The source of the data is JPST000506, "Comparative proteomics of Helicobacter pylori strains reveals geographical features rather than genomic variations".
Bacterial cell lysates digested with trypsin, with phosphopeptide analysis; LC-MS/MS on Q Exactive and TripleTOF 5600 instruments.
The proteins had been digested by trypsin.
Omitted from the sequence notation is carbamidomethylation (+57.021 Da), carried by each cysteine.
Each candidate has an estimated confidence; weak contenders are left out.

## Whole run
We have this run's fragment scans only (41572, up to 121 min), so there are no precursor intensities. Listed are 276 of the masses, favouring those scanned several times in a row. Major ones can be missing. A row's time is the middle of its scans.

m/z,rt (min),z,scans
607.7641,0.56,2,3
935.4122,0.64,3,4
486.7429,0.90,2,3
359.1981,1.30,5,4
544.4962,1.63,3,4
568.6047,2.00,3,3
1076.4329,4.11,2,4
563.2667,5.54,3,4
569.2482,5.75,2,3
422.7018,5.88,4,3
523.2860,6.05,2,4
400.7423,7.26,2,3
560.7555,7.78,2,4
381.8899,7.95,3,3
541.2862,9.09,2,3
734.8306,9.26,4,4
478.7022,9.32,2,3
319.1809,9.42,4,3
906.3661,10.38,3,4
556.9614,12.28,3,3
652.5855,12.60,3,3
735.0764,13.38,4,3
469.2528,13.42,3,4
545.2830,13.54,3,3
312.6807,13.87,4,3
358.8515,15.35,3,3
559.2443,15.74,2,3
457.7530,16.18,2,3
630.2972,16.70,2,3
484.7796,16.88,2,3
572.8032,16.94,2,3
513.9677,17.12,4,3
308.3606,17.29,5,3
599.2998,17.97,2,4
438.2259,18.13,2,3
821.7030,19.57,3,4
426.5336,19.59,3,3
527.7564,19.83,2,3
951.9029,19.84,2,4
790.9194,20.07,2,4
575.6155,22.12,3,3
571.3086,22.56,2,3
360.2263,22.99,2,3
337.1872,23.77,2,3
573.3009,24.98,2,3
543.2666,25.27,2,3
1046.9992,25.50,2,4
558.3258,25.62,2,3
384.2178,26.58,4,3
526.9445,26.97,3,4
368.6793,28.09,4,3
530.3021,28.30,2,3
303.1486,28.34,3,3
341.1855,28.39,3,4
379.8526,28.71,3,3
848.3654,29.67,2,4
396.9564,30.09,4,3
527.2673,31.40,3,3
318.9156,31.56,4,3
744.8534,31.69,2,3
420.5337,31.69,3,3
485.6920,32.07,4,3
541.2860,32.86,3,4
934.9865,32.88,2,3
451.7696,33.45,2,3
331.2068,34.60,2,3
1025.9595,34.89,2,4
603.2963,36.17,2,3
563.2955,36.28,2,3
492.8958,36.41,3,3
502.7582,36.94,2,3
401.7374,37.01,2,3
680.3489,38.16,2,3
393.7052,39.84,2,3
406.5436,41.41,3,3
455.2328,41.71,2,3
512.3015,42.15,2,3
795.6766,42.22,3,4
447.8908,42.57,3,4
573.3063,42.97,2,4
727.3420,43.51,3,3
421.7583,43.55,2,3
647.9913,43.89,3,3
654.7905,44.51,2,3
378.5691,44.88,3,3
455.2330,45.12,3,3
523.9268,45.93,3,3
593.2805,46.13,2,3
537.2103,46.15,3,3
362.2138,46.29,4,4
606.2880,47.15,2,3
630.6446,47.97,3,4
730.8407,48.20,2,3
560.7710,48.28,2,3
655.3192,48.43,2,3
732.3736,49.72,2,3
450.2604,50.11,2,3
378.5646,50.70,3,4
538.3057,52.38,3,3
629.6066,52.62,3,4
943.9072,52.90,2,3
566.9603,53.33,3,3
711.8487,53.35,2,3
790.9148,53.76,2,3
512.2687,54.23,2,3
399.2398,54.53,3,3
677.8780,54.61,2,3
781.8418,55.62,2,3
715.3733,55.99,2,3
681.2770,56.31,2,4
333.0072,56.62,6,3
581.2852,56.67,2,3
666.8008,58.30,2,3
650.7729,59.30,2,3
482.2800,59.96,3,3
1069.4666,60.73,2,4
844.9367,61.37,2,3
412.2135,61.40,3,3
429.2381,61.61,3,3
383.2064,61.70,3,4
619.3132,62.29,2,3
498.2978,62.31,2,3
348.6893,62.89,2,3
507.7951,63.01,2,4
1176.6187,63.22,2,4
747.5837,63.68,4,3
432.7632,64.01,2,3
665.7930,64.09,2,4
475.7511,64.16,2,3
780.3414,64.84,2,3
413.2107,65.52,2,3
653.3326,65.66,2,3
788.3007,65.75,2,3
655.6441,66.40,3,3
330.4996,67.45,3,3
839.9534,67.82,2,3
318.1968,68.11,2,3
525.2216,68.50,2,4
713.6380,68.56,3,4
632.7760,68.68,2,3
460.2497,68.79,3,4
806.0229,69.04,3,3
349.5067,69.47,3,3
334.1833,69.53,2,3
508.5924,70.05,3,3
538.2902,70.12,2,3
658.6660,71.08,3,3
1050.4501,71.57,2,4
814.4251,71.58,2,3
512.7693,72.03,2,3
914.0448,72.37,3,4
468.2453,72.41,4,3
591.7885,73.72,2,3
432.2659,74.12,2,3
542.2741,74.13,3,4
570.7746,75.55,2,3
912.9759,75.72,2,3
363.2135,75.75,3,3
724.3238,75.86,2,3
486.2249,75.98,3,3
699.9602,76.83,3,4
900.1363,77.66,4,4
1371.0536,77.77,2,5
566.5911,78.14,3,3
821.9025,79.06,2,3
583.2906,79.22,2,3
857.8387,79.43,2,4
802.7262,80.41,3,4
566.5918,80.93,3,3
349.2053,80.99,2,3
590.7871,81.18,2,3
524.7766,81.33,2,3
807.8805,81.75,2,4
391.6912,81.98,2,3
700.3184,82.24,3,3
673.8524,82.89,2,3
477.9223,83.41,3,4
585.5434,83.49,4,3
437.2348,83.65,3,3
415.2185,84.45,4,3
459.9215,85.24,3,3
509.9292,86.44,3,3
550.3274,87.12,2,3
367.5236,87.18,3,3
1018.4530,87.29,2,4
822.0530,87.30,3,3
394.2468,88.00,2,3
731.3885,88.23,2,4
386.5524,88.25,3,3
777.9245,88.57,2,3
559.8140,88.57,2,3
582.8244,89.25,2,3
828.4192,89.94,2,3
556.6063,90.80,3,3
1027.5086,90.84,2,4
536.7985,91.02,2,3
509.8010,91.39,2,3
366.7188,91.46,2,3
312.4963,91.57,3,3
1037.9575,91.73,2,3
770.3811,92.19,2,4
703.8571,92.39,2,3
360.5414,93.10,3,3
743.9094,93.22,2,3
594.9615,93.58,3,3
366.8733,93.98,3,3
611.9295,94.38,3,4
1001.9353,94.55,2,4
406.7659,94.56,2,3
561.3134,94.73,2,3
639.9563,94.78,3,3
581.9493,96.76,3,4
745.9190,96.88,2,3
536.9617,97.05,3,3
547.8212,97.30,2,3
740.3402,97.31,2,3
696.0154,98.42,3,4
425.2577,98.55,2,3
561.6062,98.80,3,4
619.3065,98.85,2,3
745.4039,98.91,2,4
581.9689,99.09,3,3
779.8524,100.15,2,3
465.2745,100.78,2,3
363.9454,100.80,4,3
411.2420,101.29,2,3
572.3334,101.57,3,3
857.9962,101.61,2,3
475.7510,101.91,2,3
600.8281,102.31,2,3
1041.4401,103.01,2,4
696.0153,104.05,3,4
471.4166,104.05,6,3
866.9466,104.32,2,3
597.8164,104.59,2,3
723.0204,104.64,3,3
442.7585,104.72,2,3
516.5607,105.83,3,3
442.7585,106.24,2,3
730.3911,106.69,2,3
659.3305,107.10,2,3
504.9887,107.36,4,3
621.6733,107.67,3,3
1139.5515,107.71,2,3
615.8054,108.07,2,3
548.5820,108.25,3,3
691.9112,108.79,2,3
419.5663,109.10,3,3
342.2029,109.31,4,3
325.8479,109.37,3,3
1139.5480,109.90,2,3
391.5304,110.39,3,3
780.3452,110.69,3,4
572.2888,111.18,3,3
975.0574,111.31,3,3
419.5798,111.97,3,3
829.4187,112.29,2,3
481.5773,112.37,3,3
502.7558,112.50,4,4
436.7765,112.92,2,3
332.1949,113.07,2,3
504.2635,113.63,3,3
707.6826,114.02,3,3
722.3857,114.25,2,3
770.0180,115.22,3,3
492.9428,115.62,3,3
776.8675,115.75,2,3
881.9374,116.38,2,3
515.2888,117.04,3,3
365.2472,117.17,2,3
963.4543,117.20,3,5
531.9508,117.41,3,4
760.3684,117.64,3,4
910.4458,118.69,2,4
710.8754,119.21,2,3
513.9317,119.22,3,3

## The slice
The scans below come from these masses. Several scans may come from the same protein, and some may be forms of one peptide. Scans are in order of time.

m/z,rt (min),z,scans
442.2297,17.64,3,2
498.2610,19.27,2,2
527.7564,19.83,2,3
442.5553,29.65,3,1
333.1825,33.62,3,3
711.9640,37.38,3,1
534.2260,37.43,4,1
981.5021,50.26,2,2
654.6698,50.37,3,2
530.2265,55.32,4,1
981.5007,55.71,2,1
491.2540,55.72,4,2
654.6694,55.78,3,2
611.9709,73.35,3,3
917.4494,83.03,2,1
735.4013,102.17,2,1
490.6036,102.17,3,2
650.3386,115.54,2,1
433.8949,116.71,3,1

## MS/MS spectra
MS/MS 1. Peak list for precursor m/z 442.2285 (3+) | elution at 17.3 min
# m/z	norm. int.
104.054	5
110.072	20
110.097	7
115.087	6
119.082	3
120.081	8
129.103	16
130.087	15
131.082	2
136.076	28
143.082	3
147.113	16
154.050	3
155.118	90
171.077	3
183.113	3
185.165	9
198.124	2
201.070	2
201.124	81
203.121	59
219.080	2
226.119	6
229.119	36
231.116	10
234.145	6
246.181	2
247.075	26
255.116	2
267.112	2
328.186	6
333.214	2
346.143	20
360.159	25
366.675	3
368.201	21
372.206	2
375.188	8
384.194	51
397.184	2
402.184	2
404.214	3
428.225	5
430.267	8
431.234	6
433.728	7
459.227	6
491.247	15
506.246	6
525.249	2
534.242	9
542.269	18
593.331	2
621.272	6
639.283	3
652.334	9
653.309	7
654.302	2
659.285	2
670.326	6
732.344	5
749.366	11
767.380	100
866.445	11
Fragment ions: 147.113 (y1 +K); 234.145 (y2 +S); 428.225 (y4 +GH); 542.269 (y5 +N); 670.326 (y6 +Q); 767.380 (y7 +P); 384.194 (y7++); 866.445 (y8 +V); 433.728 (y8++); 231.116 (b2 +VM); 346.143 (b3 +D); 459.227 (b4 +I); 129.103 (y1-H2O); 130.087 (y1-NH3); 749.366 (y7-H2O); 375.188 (y7-H2O++); 203.121 (a2); 431.234 (a4); 198.124 (internal PQ-CO); 201.124 (internal DI-CO); 219.080 (internal MD-CO); 226.119 (internal PQ); 229.119 (internal DI); 247.075 (internal MD); 328.186 (internal DIV); 360.159 (internal MDI); 397.184 (internal PQNG); 534.242 (internal PQNGH); 621.272 (internal PQNGHS); 104.054 (Imm-M); 110.072 (Imm-H)
Candidate sequences:
1. VMDIVPQNGHSK	99%

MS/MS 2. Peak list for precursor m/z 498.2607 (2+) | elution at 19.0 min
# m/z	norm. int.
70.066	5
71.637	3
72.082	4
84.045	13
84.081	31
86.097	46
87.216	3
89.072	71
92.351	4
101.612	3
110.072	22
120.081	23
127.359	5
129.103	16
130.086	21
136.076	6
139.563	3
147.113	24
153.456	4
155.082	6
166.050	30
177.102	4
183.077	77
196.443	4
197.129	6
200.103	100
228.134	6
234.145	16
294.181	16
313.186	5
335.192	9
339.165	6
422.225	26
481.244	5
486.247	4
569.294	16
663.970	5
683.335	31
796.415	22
Fragment ions: 147.113 (y1 +K); 234.145 (y2 +S); 335.192 (y3 +T); 422.225 (y4 +S); 569.294 (y5 +F); 683.335 (y6 +N); 796.415 (y7 +I); 200.103 (b2 +AQ); 313.186 (b3 +I); 129.103 (y1-H2O); 130.086 (y1-NH3); 183.077 (b2-NH3); 228.134 (internal IN); 84.045 (Imm-Q-NH3); 84.081 (Imm-K-NH3); 86.097 (Imm-L/I); 120.081 (Imm-F)
Candidate sequences:
1. AQINFSTSK	99%

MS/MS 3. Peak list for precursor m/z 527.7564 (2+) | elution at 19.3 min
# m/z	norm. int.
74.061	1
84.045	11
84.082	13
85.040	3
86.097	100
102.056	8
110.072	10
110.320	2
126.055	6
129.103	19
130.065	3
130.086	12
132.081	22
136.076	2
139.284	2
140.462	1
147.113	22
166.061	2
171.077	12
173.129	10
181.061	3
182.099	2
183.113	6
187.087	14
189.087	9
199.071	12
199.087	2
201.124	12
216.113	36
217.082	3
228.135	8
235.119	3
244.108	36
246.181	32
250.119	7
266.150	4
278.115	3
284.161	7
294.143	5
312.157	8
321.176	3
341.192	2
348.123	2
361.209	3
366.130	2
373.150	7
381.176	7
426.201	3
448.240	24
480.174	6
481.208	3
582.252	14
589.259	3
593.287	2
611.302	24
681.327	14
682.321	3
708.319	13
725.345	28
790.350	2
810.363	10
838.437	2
Fragment ions: 147.113 (y1 +K); 246.181 (y2 +V); 361.209 (y3 +D); 448.240 (y4 +S); 611.302 (y5 +Y); 725.345 (y6 +N); 838.437 (y7 +I); 217.082 (b2 +ES); 129.103 (y1-H2O); 130.086 (y1-NH3); 216.113 (y4-NH3++); 708.319 (y6-NH3); 199.071 (b2-H2O); 312.157 (b3-H2O); 426.201 (b4-H2O); 589.259 (b5-H2O); 102.056 (a1); 189.087 (a2); 173.129 (internal SI-CO); 183.113 (internal SI-H2O); 201.124 (internal SI); 228.135 (internal IN); 250.119 (internal NY-CO); 278.115 (internal NY); 366.130 (internal YSD); 480.174 (internal NYSD); 84.045 (Imm-E-H2O); 84.082 (Imm-K-NH3); 86.097 (Imm-L/I); 136.076 (Imm-Y)
Candidate sequences:
1. ESINYSDVK	99%
Apparently also in the isolation window: GWEVTCSSK [z=2] - 244.108 (b2); 321.176 (y3); 373.150 (b3); 481.208 (y4); 582.252 (y5); 681.327 (y6); 810.363 (y7)

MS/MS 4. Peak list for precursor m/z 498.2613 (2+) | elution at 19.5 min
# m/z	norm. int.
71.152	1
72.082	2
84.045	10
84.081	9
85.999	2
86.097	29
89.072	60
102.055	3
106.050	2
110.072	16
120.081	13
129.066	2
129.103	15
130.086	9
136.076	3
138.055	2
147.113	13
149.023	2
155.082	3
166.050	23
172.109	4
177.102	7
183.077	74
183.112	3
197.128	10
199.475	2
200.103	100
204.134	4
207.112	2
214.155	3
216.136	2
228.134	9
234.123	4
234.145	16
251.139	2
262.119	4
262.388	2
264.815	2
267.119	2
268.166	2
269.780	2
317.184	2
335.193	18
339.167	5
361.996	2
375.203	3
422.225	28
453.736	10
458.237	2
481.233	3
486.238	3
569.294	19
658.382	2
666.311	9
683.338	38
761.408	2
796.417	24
Same precursor as scan 2. Recurring here: scan 2's b2, y1, y2, y3, y4, y5, y6 and y7.
Fragment ions: 147.113 (y1 +K); 234.145 (y2 +S); 335.193 (y3 +T); 422.225 (y4 +S); 569.294 (y5 +F); 683.338 (y6 +N); 796.417 (y7 +I); 200.103 (b2 +AQ); 129.103 (y1-H2O); 130.086 (y1-NH3); 216.136 (y2-H2O); 317.184 (y3-H2O); 666.311 (y6-NH3); 453.736 (y8-H2O++); 183.077 (b2-NH3); 172.109 (a2); 228.134 (internal IN); 234.123 (internal NF-CO); 262.119 (internal NF); 375.203 (internal INF); 84.045 (Imm-Q-NH3); 84.081 (Imm-K-NH3); 86.097 (Imm-L/I); 120.081 (Imm-F)
Candidate sequences:
1. AQINFSTSK	99%

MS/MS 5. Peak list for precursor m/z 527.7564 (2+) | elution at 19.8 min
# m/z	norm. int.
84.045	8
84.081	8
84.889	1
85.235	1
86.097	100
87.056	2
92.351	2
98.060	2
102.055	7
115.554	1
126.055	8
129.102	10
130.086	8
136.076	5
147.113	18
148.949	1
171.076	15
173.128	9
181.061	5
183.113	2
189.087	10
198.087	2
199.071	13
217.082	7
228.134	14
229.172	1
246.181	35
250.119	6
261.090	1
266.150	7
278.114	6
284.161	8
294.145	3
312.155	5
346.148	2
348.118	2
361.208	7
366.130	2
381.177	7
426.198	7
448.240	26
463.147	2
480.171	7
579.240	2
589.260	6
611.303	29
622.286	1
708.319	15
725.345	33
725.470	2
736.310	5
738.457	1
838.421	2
The same precursor as scan 3. Recurring here: that scan's b2, y1, y2, y3, y4, y5 and y6.
Fragment ions: 147.113 (y1 +K); 246.181 (y2 +V); 361.208 (y3 +D); 448.240 (y4 +S); 611.303 (y5 +Y); 725.345 (y6 +N); 217.082 (b2 +ES); 129.102 (y1-H2O); 130.086 (y1-NH3); 708.319 (y6-NH3); 199.071 (b2-H2O); 312.155 (b3-H2O); 426.198 (b4-H2O); 589.260 (b5-H2O); 102.055 (a1); 189.087 (a2); 228.134 (internal IN); 250.119 (internal NY-CO); 278.114 (internal NY); 348.118 (internal YSD-H2O); 366.130 (internal YSD); 480.171 (internal NYSD); 84.045 (Imm-E-H2O); 84.081 (Imm-K-NH3); 86.097 (Imm-L/I); 87.056 (Imm-N); 136.076 (Imm-Y)
Candidate sequences:
1. ESINYSDVK	99%

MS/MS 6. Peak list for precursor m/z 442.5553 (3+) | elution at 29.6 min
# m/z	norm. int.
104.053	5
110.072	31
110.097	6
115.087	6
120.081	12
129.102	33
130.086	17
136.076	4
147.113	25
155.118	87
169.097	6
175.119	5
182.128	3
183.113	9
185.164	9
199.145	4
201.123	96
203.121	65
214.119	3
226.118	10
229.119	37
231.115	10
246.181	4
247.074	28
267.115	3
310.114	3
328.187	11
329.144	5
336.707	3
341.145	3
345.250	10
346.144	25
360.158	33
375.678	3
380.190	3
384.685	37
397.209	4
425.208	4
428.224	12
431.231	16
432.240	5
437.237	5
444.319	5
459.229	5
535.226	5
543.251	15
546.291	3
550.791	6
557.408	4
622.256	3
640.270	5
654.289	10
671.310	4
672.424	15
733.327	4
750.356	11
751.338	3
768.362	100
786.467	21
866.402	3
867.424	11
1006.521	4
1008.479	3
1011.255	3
Relative to scan 1, this peptide measures about 0.98 Da heavier. Recurring here: that scan's b2, b3, b4, y1 and y4. Moved by the same mass, divided by the ion's charge: scan 1's y5 to 543.251, y6 to 671.310, y7 to 768.362, y7++ to 384.685, y8 to 867.424.
Fragment ions: 147.113 (y1 +K); 428.224 (y4 +GHS); 543.251 (y5 +N[+0.9840]); 671.310 (y6 +Q); 768.362 (y7 +P); 384.685 (y7++); 867.424 (y8 +V); 231.115 (b2 +VM); 346.144 (b3 +D); 459.229 (b4 +I); 129.102 (y1-H2O); 130.086 (y1-NH3); 654.289 (y6-NH3); 750.356 (y7-H2O); 751.338 (y7-NH3); 375.678 (y7-H2O++); 425.208 (y8-H2O++); 203.121 (a2); 431.231 (a4); 201.123 (internal DI-CO); 226.118 (internal PQ); 229.119 (internal DI); 247.074 (internal MD); 310.114 (internal N[+0.9840]GH); 328.187 (internal DIV); 341.145 (internal PQN[+0.9840]); 360.158 (internal MDI); 535.226 (internal PQN[+0.9840]GH); 622.256 (internal PQN[+0.9840]GHS); 104.053 (Imm-M); 110.072 (Imm-H)
Candidate sequences:
1. VMDIVPQN[+0.9840]GHSK	99%

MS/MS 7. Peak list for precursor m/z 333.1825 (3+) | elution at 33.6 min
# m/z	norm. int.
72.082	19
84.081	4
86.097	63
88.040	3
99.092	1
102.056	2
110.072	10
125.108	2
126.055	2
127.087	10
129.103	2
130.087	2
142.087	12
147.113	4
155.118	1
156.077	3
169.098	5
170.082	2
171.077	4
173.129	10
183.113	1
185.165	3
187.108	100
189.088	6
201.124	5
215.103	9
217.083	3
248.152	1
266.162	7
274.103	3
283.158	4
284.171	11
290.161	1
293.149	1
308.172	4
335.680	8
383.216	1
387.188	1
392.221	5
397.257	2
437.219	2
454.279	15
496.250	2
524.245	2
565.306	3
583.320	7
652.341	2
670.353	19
Fragment ions: 147.113 (y1 +K); 284.171 (y2 +H); 397.257 (y3 +L); 454.279 (y4 +G); 583.320 (y5 +E); 670.353 (y6 +S); 335.680 (y6++); 392.221 (y7++ +L); 215.103 (b2 +DV); 129.103 (y1-H2O); 130.087 (y1-NH3); 266.162 (y2-H2O); 565.306 (y5-H2O); 283.158 (y5-H2O++); 652.341 (y6-H2O); 383.216 (y7-H2O++); 88.040 (a1); 187.108 (a2); 173.129 (internal LS-CO); 183.113 (internal LS-H2O); 189.088 (internal SE-CO); 201.124 (internal LS); 217.083 (internal SE); 274.103 (internal SEG); 308.172 (internal GLH); 387.188 (internal LSEG); 72.082 (Imm-V); 84.081 (Imm-K-NH3); 86.097 (Imm-L/I); 102.056 (Imm-E); 110.072 (Imm-H)
Candidate sequences:
1. DVLSEGLHK	99%

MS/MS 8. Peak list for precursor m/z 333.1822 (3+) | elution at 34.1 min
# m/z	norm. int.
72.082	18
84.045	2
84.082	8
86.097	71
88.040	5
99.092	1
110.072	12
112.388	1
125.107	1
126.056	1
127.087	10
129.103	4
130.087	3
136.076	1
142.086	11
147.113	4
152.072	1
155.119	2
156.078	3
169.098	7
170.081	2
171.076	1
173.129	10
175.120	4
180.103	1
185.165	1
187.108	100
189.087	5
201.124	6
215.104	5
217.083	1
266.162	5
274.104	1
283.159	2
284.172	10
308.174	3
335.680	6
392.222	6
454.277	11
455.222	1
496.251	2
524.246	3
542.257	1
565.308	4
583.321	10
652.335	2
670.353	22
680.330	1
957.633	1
The same precursor as scan 7. The peaks in common include scan 7's b2, y1, y2, y4, y5, y6, y6++ and y7++.
Fragment ions: 147.113 (y1 +K); 284.172 (y2 +H); 454.277 (y4 +GL); 583.321 (y5 +E); 670.353 (y6 +S); 335.680 (y6++); 392.222 (y7++ +L); 215.104 (b2 +DV); 129.103 (y1-H2O); 130.087 (y1-NH3); 266.162 (y2-H2O); 565.308 (y5-H2O); 283.159 (y5-H2O++); 88.040 (a1); 187.108 (a2); 173.129 (internal LS-CO); 189.087 (internal SE-CO); 201.124 (internal LS); 217.083 (internal SE); 274.104 (internal SEG); 308.174 (internal GLH); 72.082 (Imm-V); 84.045 (Imm-E-H2O); 84.082 (Imm-K-NH3); 86.097 (Imm-L/I); 110.072 (Imm-H)
Candidate sequences:
1. DVLSEGLHK	99%

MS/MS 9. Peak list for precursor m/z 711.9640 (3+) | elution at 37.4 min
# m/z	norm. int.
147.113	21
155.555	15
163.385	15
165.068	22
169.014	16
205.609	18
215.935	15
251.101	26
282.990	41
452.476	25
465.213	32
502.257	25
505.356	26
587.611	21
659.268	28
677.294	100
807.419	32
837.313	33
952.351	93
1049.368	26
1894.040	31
Fragment ions: 147.113 (y1 +K); 465.213 (y4 +CAS); 677.294 (y6 +PD); 952.351 (y8 +DC)
Candidate sequences:
1. M[+15.9949]QEYHIHNLDCPDCASK	90%

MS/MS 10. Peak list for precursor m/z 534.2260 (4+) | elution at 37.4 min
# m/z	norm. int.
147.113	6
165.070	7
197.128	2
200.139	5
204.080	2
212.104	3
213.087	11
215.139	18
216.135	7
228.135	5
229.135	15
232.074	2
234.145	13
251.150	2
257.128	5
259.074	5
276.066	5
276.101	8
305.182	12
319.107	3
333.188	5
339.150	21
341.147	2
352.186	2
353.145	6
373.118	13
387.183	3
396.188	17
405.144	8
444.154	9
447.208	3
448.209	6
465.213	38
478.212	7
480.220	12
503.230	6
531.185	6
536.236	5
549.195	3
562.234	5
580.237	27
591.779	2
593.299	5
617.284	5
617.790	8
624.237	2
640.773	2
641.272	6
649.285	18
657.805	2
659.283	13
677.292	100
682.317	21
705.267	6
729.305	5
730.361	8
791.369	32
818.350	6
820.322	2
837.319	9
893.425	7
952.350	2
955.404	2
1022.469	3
Same neutral mass as scan 9, in a different charge state and at about the same time. Recurring here: scan 9's y1, y4, y6 and y8.
Fragment ions: 147.113 (y1 +K); 234.145 (y2 +S); 305.182 (y3 +A); 465.213 (y4 +C); 580.237 (y5 +D); 677.292 (y6 +P); 339.150 (y6++); 837.319 (y7 +C); 952.350 (y8 +D); 276.101 (b2 +M[+15.9949]Q); 405.144 (b3 +E); 705.267 (b5 +YH); 818.350 (b6 +I); 955.404 (b7 +H); 478.212 (b7++); 649.285 (b10++ +NLD); 729.305 (b11++ +C); 216.135 (y2-H2O); 562.234 (y5-H2O); 659.283 (y6-H2O); 212.104 (b2-CH4SO); 259.074 (b2-NH3); 341.147 (b3-CH4SO); 640.773 (b10-NH3++); 200.139 (internal NL-CO); 204.080 (internal CA-CO); 213.087 (internal PD); 228.135 (internal NL); 232.074 (internal CA); 251.150 (internal HI); 276.066 (internal DC); 319.107 (internal CAS); 373.118 (internal DCP); 444.154 (internal PDCA); 480.220 (internal HNLD); 531.185 (internal PDCAS)
Candidate sequences:
1. M[+15.9949]QEYHIHNLDCPDCASK	99%

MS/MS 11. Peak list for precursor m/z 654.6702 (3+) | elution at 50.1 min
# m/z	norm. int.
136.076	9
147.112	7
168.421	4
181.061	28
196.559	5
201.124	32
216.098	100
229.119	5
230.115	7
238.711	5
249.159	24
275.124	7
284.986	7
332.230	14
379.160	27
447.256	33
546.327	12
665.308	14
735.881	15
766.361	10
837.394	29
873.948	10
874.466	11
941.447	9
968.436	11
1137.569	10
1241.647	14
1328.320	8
Fragment ions: 147.112 (y1 +K); 332.230 (y3 +GK); 447.256 (y4 +D); 546.327 (y5 +V); 1241.647 (y12); 735.881 (y14++ +TQ); 873.948 (y16++ +YL); 216.098 (b2 +SQ); 379.160 (b3 +Y); 230.115 (internal TQ); 136.076 (Imm-Y)
Candidate sequences:
1. SQYLTQGVDSSHIVDGKK	90%

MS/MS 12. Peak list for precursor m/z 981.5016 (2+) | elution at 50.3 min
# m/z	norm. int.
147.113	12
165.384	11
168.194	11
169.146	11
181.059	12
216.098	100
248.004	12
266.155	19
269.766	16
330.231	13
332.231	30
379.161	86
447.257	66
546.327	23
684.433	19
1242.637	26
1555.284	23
Same neutral mass as scan 11, in a different charge state and at about the same time. The peaks in common include that scan's b2, b3, y1, y3, y4 and y5.
Fragment ions: 147.113 (y1 +K); 332.231 (y3 +GK); 447.257 (y4 +D); 546.327 (y5 +V); 216.098 (b2 +SQ); 379.161 (b3 +Y)
Candidate sequences:
1. SQYLTQGVDSSHIVDGKK	90%

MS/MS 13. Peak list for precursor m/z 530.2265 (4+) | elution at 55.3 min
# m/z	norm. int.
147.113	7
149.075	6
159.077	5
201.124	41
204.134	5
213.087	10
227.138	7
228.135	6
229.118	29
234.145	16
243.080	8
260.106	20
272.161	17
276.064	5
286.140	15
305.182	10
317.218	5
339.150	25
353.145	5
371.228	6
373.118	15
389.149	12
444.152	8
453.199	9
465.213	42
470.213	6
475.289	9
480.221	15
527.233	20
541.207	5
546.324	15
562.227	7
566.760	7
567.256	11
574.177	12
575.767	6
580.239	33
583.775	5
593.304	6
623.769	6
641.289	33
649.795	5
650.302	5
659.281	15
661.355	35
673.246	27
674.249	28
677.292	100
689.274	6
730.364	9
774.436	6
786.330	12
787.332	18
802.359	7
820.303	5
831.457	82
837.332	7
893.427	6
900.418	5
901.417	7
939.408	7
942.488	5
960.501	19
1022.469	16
Relative to scan 9, the neutral mass is about 15.99 Da lighter. Recurring here: scan 9's y1, y4 and y6.
Fragment ions: 147.113 (y1 +K); 234.145 (y2 +S); 305.182 (y3 +A); 465.213 (y4 +C); 580.239 (y5 +D); 677.292 (y6 +P); 339.150 (y6++); 260.106 (b2 +MQ); 389.149 (b3 +E); 689.274 (b5 +YH); 802.359 (b6 +I); 939.408 (b7 +H); 470.213 (b7++); 527.233 (b8++ +N); 583.775 (b9++ +L); 641.289 (b10++ +D); 562.227 (y5-H2O); 659.281 (y6-H2O); 820.303 (y7-NH3); 243.080 (b2-NH3); 159.077 (internal AS); 213.087 (internal PD); 228.135 (internal NL); 276.064 (internal DC); 373.118 (internal DCP); 444.152 (internal PDCA); 480.221 (internal HNLD)
Candidate sequences:
1. MQEYHIHNLDCPDCASK	99%
Apparently also in the isolation window: VEGIDAGTLGK [z=2] - 204.134 (y2); 229.118 (b2); 286.140 (b3); 317.218 (y3); 475.289 (y5); 546.324 (y6); 661.355 (y7); 774.436 (y8); 831.457 (y9); 960.501 (y10)

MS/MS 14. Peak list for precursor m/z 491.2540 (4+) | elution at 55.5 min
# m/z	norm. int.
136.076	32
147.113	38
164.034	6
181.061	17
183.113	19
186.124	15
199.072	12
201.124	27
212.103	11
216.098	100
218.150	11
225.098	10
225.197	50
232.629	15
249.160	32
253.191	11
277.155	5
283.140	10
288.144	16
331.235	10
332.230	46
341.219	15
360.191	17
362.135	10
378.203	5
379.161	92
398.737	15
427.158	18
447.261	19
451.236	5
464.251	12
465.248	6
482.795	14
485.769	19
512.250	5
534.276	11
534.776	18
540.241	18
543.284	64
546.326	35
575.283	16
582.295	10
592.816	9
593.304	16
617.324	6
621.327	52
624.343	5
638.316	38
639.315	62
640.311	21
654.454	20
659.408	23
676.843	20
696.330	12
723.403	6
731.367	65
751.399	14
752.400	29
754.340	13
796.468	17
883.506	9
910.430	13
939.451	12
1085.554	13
Same neutral mass as scan 12, at another charge, but 5 min later. Shared peaks include that scan's b2, b3, y1, y3, y4 and y5.
Fragment ions: 147.113 (y1 +K); 332.230 (y3 +GK); 447.261 (y4 +D); 546.326 (y5 +V); 659.408 (y6 +I); 796.468 (y7 +H); 398.737 (y7++); 883.506 (y8 +S); 485.769 (y9++ +S); 1085.554 (y10 +D); 543.284 (y10++); 592.816 (y11++ +V); 621.327 (y12++ +G); 216.098 (b2 +SQ); 379.161 (b3 +Y); 534.276 (y10-H2O++); 534.776 (y10-NH3++); 676.843 (y13-NH3++); 199.072 (b2-NH3); 362.135 (b3-NH3); 575.283 (b5-H2O); 186.124 (internal GK); 225.098 (internal SH); 249.160 (internal YL-CO); 277.155 (internal YL); 360.191 (internal YLT-H2O); 378.203 (internal YLT); 427.158 (internal DSSH); 465.248 (internal HIVD); 136.076 (Imm-Y)
Candidate sequences:
1. SQYLTQGVDSSHIVDGKK	99%

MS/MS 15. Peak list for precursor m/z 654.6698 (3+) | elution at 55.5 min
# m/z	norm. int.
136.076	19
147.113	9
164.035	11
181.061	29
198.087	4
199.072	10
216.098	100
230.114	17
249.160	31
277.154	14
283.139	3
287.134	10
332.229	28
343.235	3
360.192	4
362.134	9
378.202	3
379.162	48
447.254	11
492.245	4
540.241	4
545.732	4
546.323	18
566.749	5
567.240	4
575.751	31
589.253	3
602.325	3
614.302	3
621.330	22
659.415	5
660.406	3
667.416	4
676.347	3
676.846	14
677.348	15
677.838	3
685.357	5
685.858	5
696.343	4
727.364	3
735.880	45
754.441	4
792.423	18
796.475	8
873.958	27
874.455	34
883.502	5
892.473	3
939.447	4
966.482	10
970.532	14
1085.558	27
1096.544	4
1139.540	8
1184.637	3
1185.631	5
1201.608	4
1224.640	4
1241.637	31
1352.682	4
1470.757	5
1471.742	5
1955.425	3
Same neutral mass as scan 14, at another charge and at about the same time. The peaks in common include scan 14's y3, y4, y5, y6, y7, y8, y10 and y12++.
Fragment ions: 147.113 (y1 +K); 332.229 (y3 +GK); 447.254 (y4 +D); 546.323 (y5 +V); 659.415 (y6 +I); 796.475 (y7 +H); 883.502 (y8 +S); 970.532 (y9 +S); 1085.558 (y10 +D); 1184.637 (y11 +V); 1241.637 (y12 +G); 621.330 (y12++); 685.357 (y13++ +Q); 1470.757 (y14 +T); 735.880 (y14++); 792.423 (y15++ +L); 873.958 (y16++ +Y); 216.098 (b2 +SQ); 379.162 (b3 +Y); 492.245 (b4 +L); 1224.640 (y12-NH3); 1352.682 (y13-NH3); 676.347 (y13-H2O++); 676.846 (y13-NH3++); 727.364 (y14-NH3++); 198.087 (b2-H2O); 199.072 (b2-NH3); 362.134 (b3-NH3); 230.114 (internal TQ); 249.160 (internal YL-CO); 277.154 (internal YL); 287.134 (internal TQG); 360.192 (internal YLT-H2O); 378.202 (internal YLT); 136.076 (Imm-Y); 677.348 (y13-NH3++ isotope); 685.858 (y13++ isotope); 874.455 (y16++ isotope); 1185.631 (y11 isotope)
Candidate sequences:
1. SQYLTQGVDSSHIVDGKK	99%
Apparently also in the isolation window: VGFNHSPINPVK [z=2] - 343.235 (y3); 667.416 (y6); 754.441 (y7); 966.482 (b9)

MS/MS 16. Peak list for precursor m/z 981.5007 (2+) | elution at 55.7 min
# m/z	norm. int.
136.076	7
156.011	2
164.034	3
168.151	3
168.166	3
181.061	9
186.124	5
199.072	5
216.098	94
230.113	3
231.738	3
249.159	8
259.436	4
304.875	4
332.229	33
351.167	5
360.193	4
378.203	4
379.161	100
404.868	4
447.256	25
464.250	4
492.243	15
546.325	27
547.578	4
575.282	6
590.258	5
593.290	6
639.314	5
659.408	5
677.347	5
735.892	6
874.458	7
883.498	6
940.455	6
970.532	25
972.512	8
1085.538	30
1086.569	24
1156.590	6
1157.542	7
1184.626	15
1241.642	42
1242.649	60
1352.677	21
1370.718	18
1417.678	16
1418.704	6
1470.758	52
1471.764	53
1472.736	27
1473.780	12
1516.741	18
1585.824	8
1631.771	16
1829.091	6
Same neutral mass as scan 14, in a different charge state and at about the same time. Recurring here: scan 14's b2, b3, y3, y4, y5, y6 and y8.
Fragment ions: 332.229 (y3 +GKK); 447.256 (y4 +D); 546.325 (y5 +V); 659.408 (y6 +I); 883.498 (y8 +SH); 970.532 (y9 +S); 1184.626 (y11 +VD); 1241.642 (y12 +G); 1470.758 (y14 +TQ); 216.098 (b2 +SQ); 379.161 (b3 +Y); 492.243 (b4 +L); 593.290 (b5 +T); 1352.677 (y13-NH3); 199.072 (b2-NH3); 575.282 (b5-H2O); 351.167 (a3); 464.250 (a4); 186.124 (internal GK); 230.113 (internal TQ); 360.193 (internal YLT-H2O); 378.203 (internal YLT); 136.076 (Imm-Y); 1242.649 (y12 isotope); 1471.764 (y14 isotope)
Candidate sequences:
1. SQYLTQGVDSSHIVDGKK	99%

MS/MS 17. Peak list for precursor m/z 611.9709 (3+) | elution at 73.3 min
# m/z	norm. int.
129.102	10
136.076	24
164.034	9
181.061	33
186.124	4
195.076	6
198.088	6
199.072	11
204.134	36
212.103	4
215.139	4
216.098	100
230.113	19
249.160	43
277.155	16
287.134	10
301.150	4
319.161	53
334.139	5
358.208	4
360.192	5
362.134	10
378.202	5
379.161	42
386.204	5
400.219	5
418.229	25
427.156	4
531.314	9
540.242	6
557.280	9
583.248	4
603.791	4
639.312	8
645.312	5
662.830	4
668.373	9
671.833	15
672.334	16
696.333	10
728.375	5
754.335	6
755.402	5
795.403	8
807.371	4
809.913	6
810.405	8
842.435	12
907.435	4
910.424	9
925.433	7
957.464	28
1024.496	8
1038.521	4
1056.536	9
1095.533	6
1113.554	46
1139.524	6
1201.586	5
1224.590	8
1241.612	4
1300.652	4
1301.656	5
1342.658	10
Against scan 16, the neutral mass is about 128.10 Da lighter. Shared peaks include that scan's b2 and b3. Shifted by that mass: that scan's y3 to 204.134 (y2 here), y4 to 319.161 (y3 here), y5 to 418.229 (y4 here), y6 to 531.314 (y5 here), y8 to 755.402 (y7 here).
Fragment ions: 204.134 (y2 +GK); 319.161 (y3 +D); 418.229 (y4 +V); 531.314 (y5 +I); 668.373 (y6 +H); 755.402 (y7 +S); 378.202 (y7++); 842.435 (y8 +S); 957.464 (y9 +D); 1056.536 (y10 +V); 1113.554 (y11 +G); 557.280 (y11++); 1241.612 (y12 +Q); 1342.658 (y13 +T); 671.833 (y13++); 728.375 (y14++ +L); 809.913 (y15++ +Y); 216.098 (b2 +SQ); 379.161 (b3 +Y); 129.102 (y1-H2O); 186.124 (y2-H2O); 301.150 (y3-H2O); 400.219 (y4-H2O); 1038.521 (y10-H2O); 1224.590 (y12-NH3); 662.830 (y13-H2O++); 198.088 (b2-H2O); 199.072 (b2-NH3); 362.134 (b3-NH3); 807.371 (b15-NH3++); 212.103 (internal TQ-H2O); 215.139 (internal LT); 230.113 (internal TQ); 249.160 (internal YL-CO); 277.155 (internal YL); 287.134 (internal TQG); 386.204 (internal TQGV); 427.156 (internal DSSH); 136.076 (Imm-Y); 672.334 (y13++ isotope)
Candidate sequences:
1. SQYLTQGVDSSHIVDGK	65%
2. SQYITQGVDSSHIVDGK	35%
Mass alone cannot separate the I and L versions.

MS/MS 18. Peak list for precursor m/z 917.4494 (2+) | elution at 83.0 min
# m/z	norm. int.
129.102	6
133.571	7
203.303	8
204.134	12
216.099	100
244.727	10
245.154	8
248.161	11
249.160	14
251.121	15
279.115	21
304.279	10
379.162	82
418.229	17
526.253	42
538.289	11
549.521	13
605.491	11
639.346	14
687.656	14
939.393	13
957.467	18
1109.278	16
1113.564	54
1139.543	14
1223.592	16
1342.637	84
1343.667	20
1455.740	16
Compared with scan 16, the neutral mass is about 128.10 Da lighter. Recurring here: scan 16's b2 and b3. Moved by the same mass: scan 16's y5 to 418.229 (y4 here), y12 to 1113.564 (y11 here), y14 to 1342.637 (y13 here).
Fragment ions: 204.134 (y2 +GK); 418.229 (y4 +VD); 957.467 (y9); 1113.564 (y11 +GV); 1342.637 (y13 +TQ); 1455.740 (y14 +L); 216.099 (b2 +SQ); 379.162 (b3 +Y); 129.102 (y1-H2O); 1223.592 (y12-H2O)
Candidate sequences:
1. SQYLTQGVDSSHIVDGK	60%
2. SQYITQGVDSSHIVDGK	30%
Mass alone cannot separate the I and L versions.

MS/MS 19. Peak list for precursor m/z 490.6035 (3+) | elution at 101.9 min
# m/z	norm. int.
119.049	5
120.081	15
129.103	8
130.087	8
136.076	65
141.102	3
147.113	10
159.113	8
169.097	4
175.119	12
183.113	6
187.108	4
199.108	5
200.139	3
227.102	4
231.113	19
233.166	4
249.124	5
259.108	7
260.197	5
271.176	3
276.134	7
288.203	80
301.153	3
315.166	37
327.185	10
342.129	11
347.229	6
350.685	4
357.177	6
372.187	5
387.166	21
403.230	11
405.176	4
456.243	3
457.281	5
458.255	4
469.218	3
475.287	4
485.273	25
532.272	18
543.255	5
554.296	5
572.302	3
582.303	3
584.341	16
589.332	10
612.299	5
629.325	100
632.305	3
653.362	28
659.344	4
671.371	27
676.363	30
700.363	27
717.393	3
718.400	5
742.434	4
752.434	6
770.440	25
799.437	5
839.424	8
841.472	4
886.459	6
Fragment ions: 175.119 (y1 +R); 288.203 (y2 +L); 403.230 (y3 +D); 532.272 (y4 +E); 629.325 (y5 +P); 315.166 (y5++); 700.363 (y6 +A); 350.685 (y6++); 799.437 (y7 +V); 886.459 (y8 +S); 301.153 (b3 +KGD); 372.187 (b4 +A); 485.273 (b5 +L); 584.341 (b6 +V); 671.371 (b7 +S); 770.440 (b8 +V); 841.472 (b9 +A); 271.176 (y2-NH3); 612.299 (y5-NH3); 169.097 (b2-NH3); 653.362 (b7-H2O); 327.185 (b7-H2O++); 752.434 (b8-H2O); 159.113 (internal VS-CO); 187.108 (internal VS); 199.108 (internal PE-CO); 227.102 (internal PE); 342.129 (internal PED); 357.177 (internal GDAL)
Candidate sequences:
1. KGDALVSVAPEDLR	99%
Apparently also in the isolation window: EFQVGAYSNQSIK [z=3] - 147.113 (y1); 260.197 (y2); 347.229 (y3); 405.176 (b3); 475.287 (y4); 589.332 (y5); 632.305 (b6); 676.363 (y6); 839.424 (y7)

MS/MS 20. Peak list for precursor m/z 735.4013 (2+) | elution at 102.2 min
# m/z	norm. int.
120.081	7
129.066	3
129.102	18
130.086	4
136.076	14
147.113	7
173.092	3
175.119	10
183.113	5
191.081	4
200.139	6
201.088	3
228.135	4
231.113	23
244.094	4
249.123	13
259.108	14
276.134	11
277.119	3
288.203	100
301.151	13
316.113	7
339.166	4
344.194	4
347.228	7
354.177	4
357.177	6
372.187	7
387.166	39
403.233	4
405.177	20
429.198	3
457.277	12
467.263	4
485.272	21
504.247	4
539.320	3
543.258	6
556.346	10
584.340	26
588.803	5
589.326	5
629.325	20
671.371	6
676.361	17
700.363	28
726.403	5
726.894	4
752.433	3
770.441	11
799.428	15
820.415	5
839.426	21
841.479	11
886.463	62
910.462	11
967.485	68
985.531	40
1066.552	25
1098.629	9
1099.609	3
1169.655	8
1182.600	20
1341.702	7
The same neutral mass as scan 19, at another charge and at about the same time. The peaks in common include that scan's b9, y1, y2, y3, y5, y6, y7 and y8.
Fragment ions: 175.119 (y1 +R); 288.203 (y2 +L); 403.233 (y3 +D); 629.325 (y5 +PE); 700.363 (y6 +A); 799.428 (y7 +V); 886.463 (y8 +S); 985.531 (y9 +V); 1169.655 (y11 +AL); 1341.702 (y13 +GD); 301.151 (b3 +KGD); 372.187 (b4 +A); 485.272 (b5 +L); 584.340 (b6 +V); 671.371 (b7 +S); 770.441 (b8 +V); 841.479 (b9 +A); 1182.600 (b12 +PED); 354.177 (b4-H2O); 467.263 (b5-H2O); 752.433 (b8-H2O); 344.194 (a4); 457.277 (a5); 556.346 (a6); 726.403 (prec-H2O++); 726.894 (prec-NH3++); 244.094 (internal GDA); 357.177 (internal GDAL)
Candidate sequences:
1. KGDALVSVAPEDLR	99%
Apparently also in the isolation window: EFQVGAYSNQSIK [z=2] - 147.113 (y1); 277.119 (b2); 347.228 (y3); 405.177 (b3); 504.247 (b4); 676.361 (y6); 839.426 (y7); 910.462 (y8); 967.485 (y9); 1066.552 (y10)

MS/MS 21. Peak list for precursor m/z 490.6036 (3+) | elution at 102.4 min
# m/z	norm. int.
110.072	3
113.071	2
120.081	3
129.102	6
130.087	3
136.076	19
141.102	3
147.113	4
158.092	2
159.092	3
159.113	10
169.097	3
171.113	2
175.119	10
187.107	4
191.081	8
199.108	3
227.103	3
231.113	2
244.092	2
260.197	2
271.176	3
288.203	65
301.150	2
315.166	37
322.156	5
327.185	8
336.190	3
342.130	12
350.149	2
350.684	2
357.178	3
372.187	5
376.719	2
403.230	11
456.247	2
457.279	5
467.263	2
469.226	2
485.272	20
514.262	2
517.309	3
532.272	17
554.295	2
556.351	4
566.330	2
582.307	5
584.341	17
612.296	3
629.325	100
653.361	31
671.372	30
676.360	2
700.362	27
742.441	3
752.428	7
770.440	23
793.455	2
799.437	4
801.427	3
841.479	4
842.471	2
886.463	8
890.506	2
The same precursor as scan 19. Shared peaks include scan 19's y3, y4, y5, y5++, y6, y6++, y7 and y8.
Fragment ions: 175.119 (y1 +R); 288.203 (y2 +L); 403.230 (y3 +D); 532.272 (y4 +E); 629.325 (y5 +P); 315.166 (y5++); 700.362 (y6 +A); 350.684 (y6++); 799.437 (y7 +V); 886.463 (y8 +S); 301.150 (b3 +KGD); 372.187 (b4 +A); 485.272 (b5 +L); 584.341 (b6 +V); 671.372 (b7 +S); 336.190 (b7++); 770.440 (b8 +V); 841.479 (b9 +A); 158.092 (y1-NH3); 271.176 (y2-NH3); 514.262 (y4-H2O); 612.296 (y5-NH3); 169.097 (b2-NH3); 467.263 (b5-H2O); 566.330 (b6-H2O); 653.361 (b7-H2O); 327.185 (b7-H2O++); 752.428 (b8-H2O); 376.719 (b8-H2O++); 457.279 (a5); 742.441 (a8); 159.113 (internal VS-CO); 171.113 (internal VA); 187.107 (internal VS); 199.108 (internal PE-CO); 227.103 (internal PE); 244.092 (internal GDA); 342.130 (internal PED); 357.178 (internal GDAL)
Candidate sequences:
1. KGDALVSVAPEDLR	99%
Apparently also in the isolation window: HM[+15.9949]ALIPYIVDRK [z=3] - 147.113 (y1); 469.226 (b4); 517.309 (y4); 582.307 (b5); 793.455 (y6); 890.506 (y7)

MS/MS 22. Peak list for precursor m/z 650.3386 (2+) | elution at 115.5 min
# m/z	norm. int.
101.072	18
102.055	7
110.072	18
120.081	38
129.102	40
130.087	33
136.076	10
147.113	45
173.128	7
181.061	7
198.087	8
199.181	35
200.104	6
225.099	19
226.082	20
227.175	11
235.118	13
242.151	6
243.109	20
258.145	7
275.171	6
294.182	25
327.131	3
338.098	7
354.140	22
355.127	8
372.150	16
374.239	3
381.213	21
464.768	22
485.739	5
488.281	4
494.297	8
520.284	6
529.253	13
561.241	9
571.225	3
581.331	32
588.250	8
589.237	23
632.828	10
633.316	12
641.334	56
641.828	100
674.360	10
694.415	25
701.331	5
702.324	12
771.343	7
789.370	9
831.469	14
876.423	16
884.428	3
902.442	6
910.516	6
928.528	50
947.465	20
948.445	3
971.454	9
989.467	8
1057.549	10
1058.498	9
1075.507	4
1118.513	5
Fragment ions: 147.113 (y1 +K); 294.182 (y2 +F); 381.213 (y3 +S); 494.297 (y4 +L); 581.331 (y5 +S); 694.415 (y6 +L); 831.469 (y7 +H); 928.528 (y8 +P); 464.768 (y8++); 243.109 (b2 +QN); 372.150 (b3 +E); 129.102 (y1-H2O); 130.087 (y1-NH3); 910.516 (y8-H2O); 520.284 (y9-H2O++); 225.099 (b2-H2O); 226.082 (b2-NH3); 354.140 (b3-H2O); 355.127 (b3-NH3); 588.250 (b5-H2O); 589.237 (b5-NH3); 701.331 (b6-H2O); 702.324 (b6-NH3); 902.442 (b8-NH3); 989.467 (b9-NH3); 101.072 (a1); 641.334 (prec-H2O++); 641.828 (prec-NH3++); 235.118 (internal PH); 102.055 (Imm-E); 110.072 (Imm-H); 120.081 (Imm-F)
Candidate sequences:
1. QNEPHLSLSFK	99%

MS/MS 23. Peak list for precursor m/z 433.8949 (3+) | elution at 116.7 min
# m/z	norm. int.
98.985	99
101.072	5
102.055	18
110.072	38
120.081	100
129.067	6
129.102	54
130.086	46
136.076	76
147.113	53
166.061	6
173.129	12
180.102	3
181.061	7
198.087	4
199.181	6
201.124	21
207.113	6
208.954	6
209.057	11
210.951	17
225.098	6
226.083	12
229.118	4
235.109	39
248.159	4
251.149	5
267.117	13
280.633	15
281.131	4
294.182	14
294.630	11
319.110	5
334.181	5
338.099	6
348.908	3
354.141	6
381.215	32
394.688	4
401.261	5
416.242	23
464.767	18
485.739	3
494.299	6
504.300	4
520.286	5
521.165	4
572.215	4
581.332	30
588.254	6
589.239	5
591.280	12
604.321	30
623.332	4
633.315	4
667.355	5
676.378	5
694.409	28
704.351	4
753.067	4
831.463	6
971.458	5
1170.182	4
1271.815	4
The same neutral mass as scan 22, at another charge. Shared peaks include scan 22's y1, y2, y3, y4, y5, y6, y7 and y8++.
Fragment ions: 147.113 (y1 +K); 294.182 (y2 +F); 381.215 (y3 +S); 494.299 (y4 +L); 581.332 (y5 +S); 694.409 (y6 +L); 831.463 (y7 +H); 416.242 (y7++); 464.767 (y8++ +P); 129.102 (y1-H2O); 130.086 (y1-NH3); 520.286 (y9-H2O++); 225.098 (b2-H2O); 226.083 (b2-NH3); 354.141 (b3-H2O); 588.254 (b5-H2O); 589.239 (b5-NH3); 294.630 (b5-H2O++); 394.688 (b7-H2O++); 101.072 (a1); 173.129 (internal LS-CO); 201.124 (internal LS); 207.113 (internal SF-CO); 235.109 (internal SF); 251.149 (internal HL); 102.055 (Imm-E); 110.072 (Imm-H); 120.081 (Imm-F)
Candidate sequences:
1. QNEPHLSLSFK	99%

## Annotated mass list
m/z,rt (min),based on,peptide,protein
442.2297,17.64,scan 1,VMDIVPQNGHSK,a variant or close relative of cadA
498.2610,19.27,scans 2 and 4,AQINFSTSK,cadA
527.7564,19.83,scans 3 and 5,ESINYSDVK,a variant or close relative of Tumor necrosis factor alpha-inducing protein (A0A1A9HEG3)
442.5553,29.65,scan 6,VMDIVPQN[+0.9840]GHSK,a variant or close relative of cadA
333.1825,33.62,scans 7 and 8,DVLSEGLHK,Tumor necrosis factor alpha-inducing protein (A0A1A9HEG3)
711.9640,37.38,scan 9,M[+15.9949]QEYHIHNLDCPDCASK,cadA
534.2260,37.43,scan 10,M[+15.9949]QEYHIHNLDCPDCASK,cadA
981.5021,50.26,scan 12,SQYLTQGVDSSHIVDGKK,Tumor necrosis factor alpha-inducing protein (A0A1A9HEG3)
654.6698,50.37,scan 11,SQYLTQGVDSSHIVDGKK,Tumor necrosis factor alpha-inducing protein (A0A1A9HEG3)
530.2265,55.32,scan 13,MQEYHIHNLDCPDCASK,cadA
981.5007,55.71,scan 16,SQYLTQGVDSSHIVDGKK,Tumor necrosis factor alpha-inducing protein (A0A1A9HEG3)
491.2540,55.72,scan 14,SQYLTQGVDSSHIVDGKK,Tumor necrosis factor alpha-inducing protein (A0A1A9HEG3)
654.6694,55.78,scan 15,SQYLTQGVDSSHIVDGKK,Tumor necrosis factor alpha-inducing protein (A0A1A9HEG3)
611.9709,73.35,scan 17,SQYLTQGVDSSHIVDGK (I or L uncertain),Tumor necrosis factor alpha-inducing protein (A0A1A9HEG3)
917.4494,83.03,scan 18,SQYLTQGVDSSHIVDGK (I or L uncertain),Tumor necrosis factor alpha-inducing protein (A0A1A9HEG3)
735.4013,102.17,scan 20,KGDALVSVAPEDLR,a variant or close relative of cadA
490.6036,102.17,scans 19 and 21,KGDALVSVAPEDLR,a variant or close relative of cadA
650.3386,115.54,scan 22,QNEPHLSLSFK,cadA
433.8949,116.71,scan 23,QNEPHLSLSFK,cadA

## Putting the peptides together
- Scans 1, 2, 4, 6, 9, 10, 13, 19, 20, 21, 22 and 23: 5 peptides of Cadmium, zinc and cobalt-transporting ATPase (cadA, Q59465) or of its close relatives.
- Scans 3, 5, 7, 8, 11, 12, 14, 15, 16, 17 and 18: 4 peptides of Tumor necrosis factor alpha-inducing protein (AA977_02720, A0A1A9HEG3) or of its close relatives.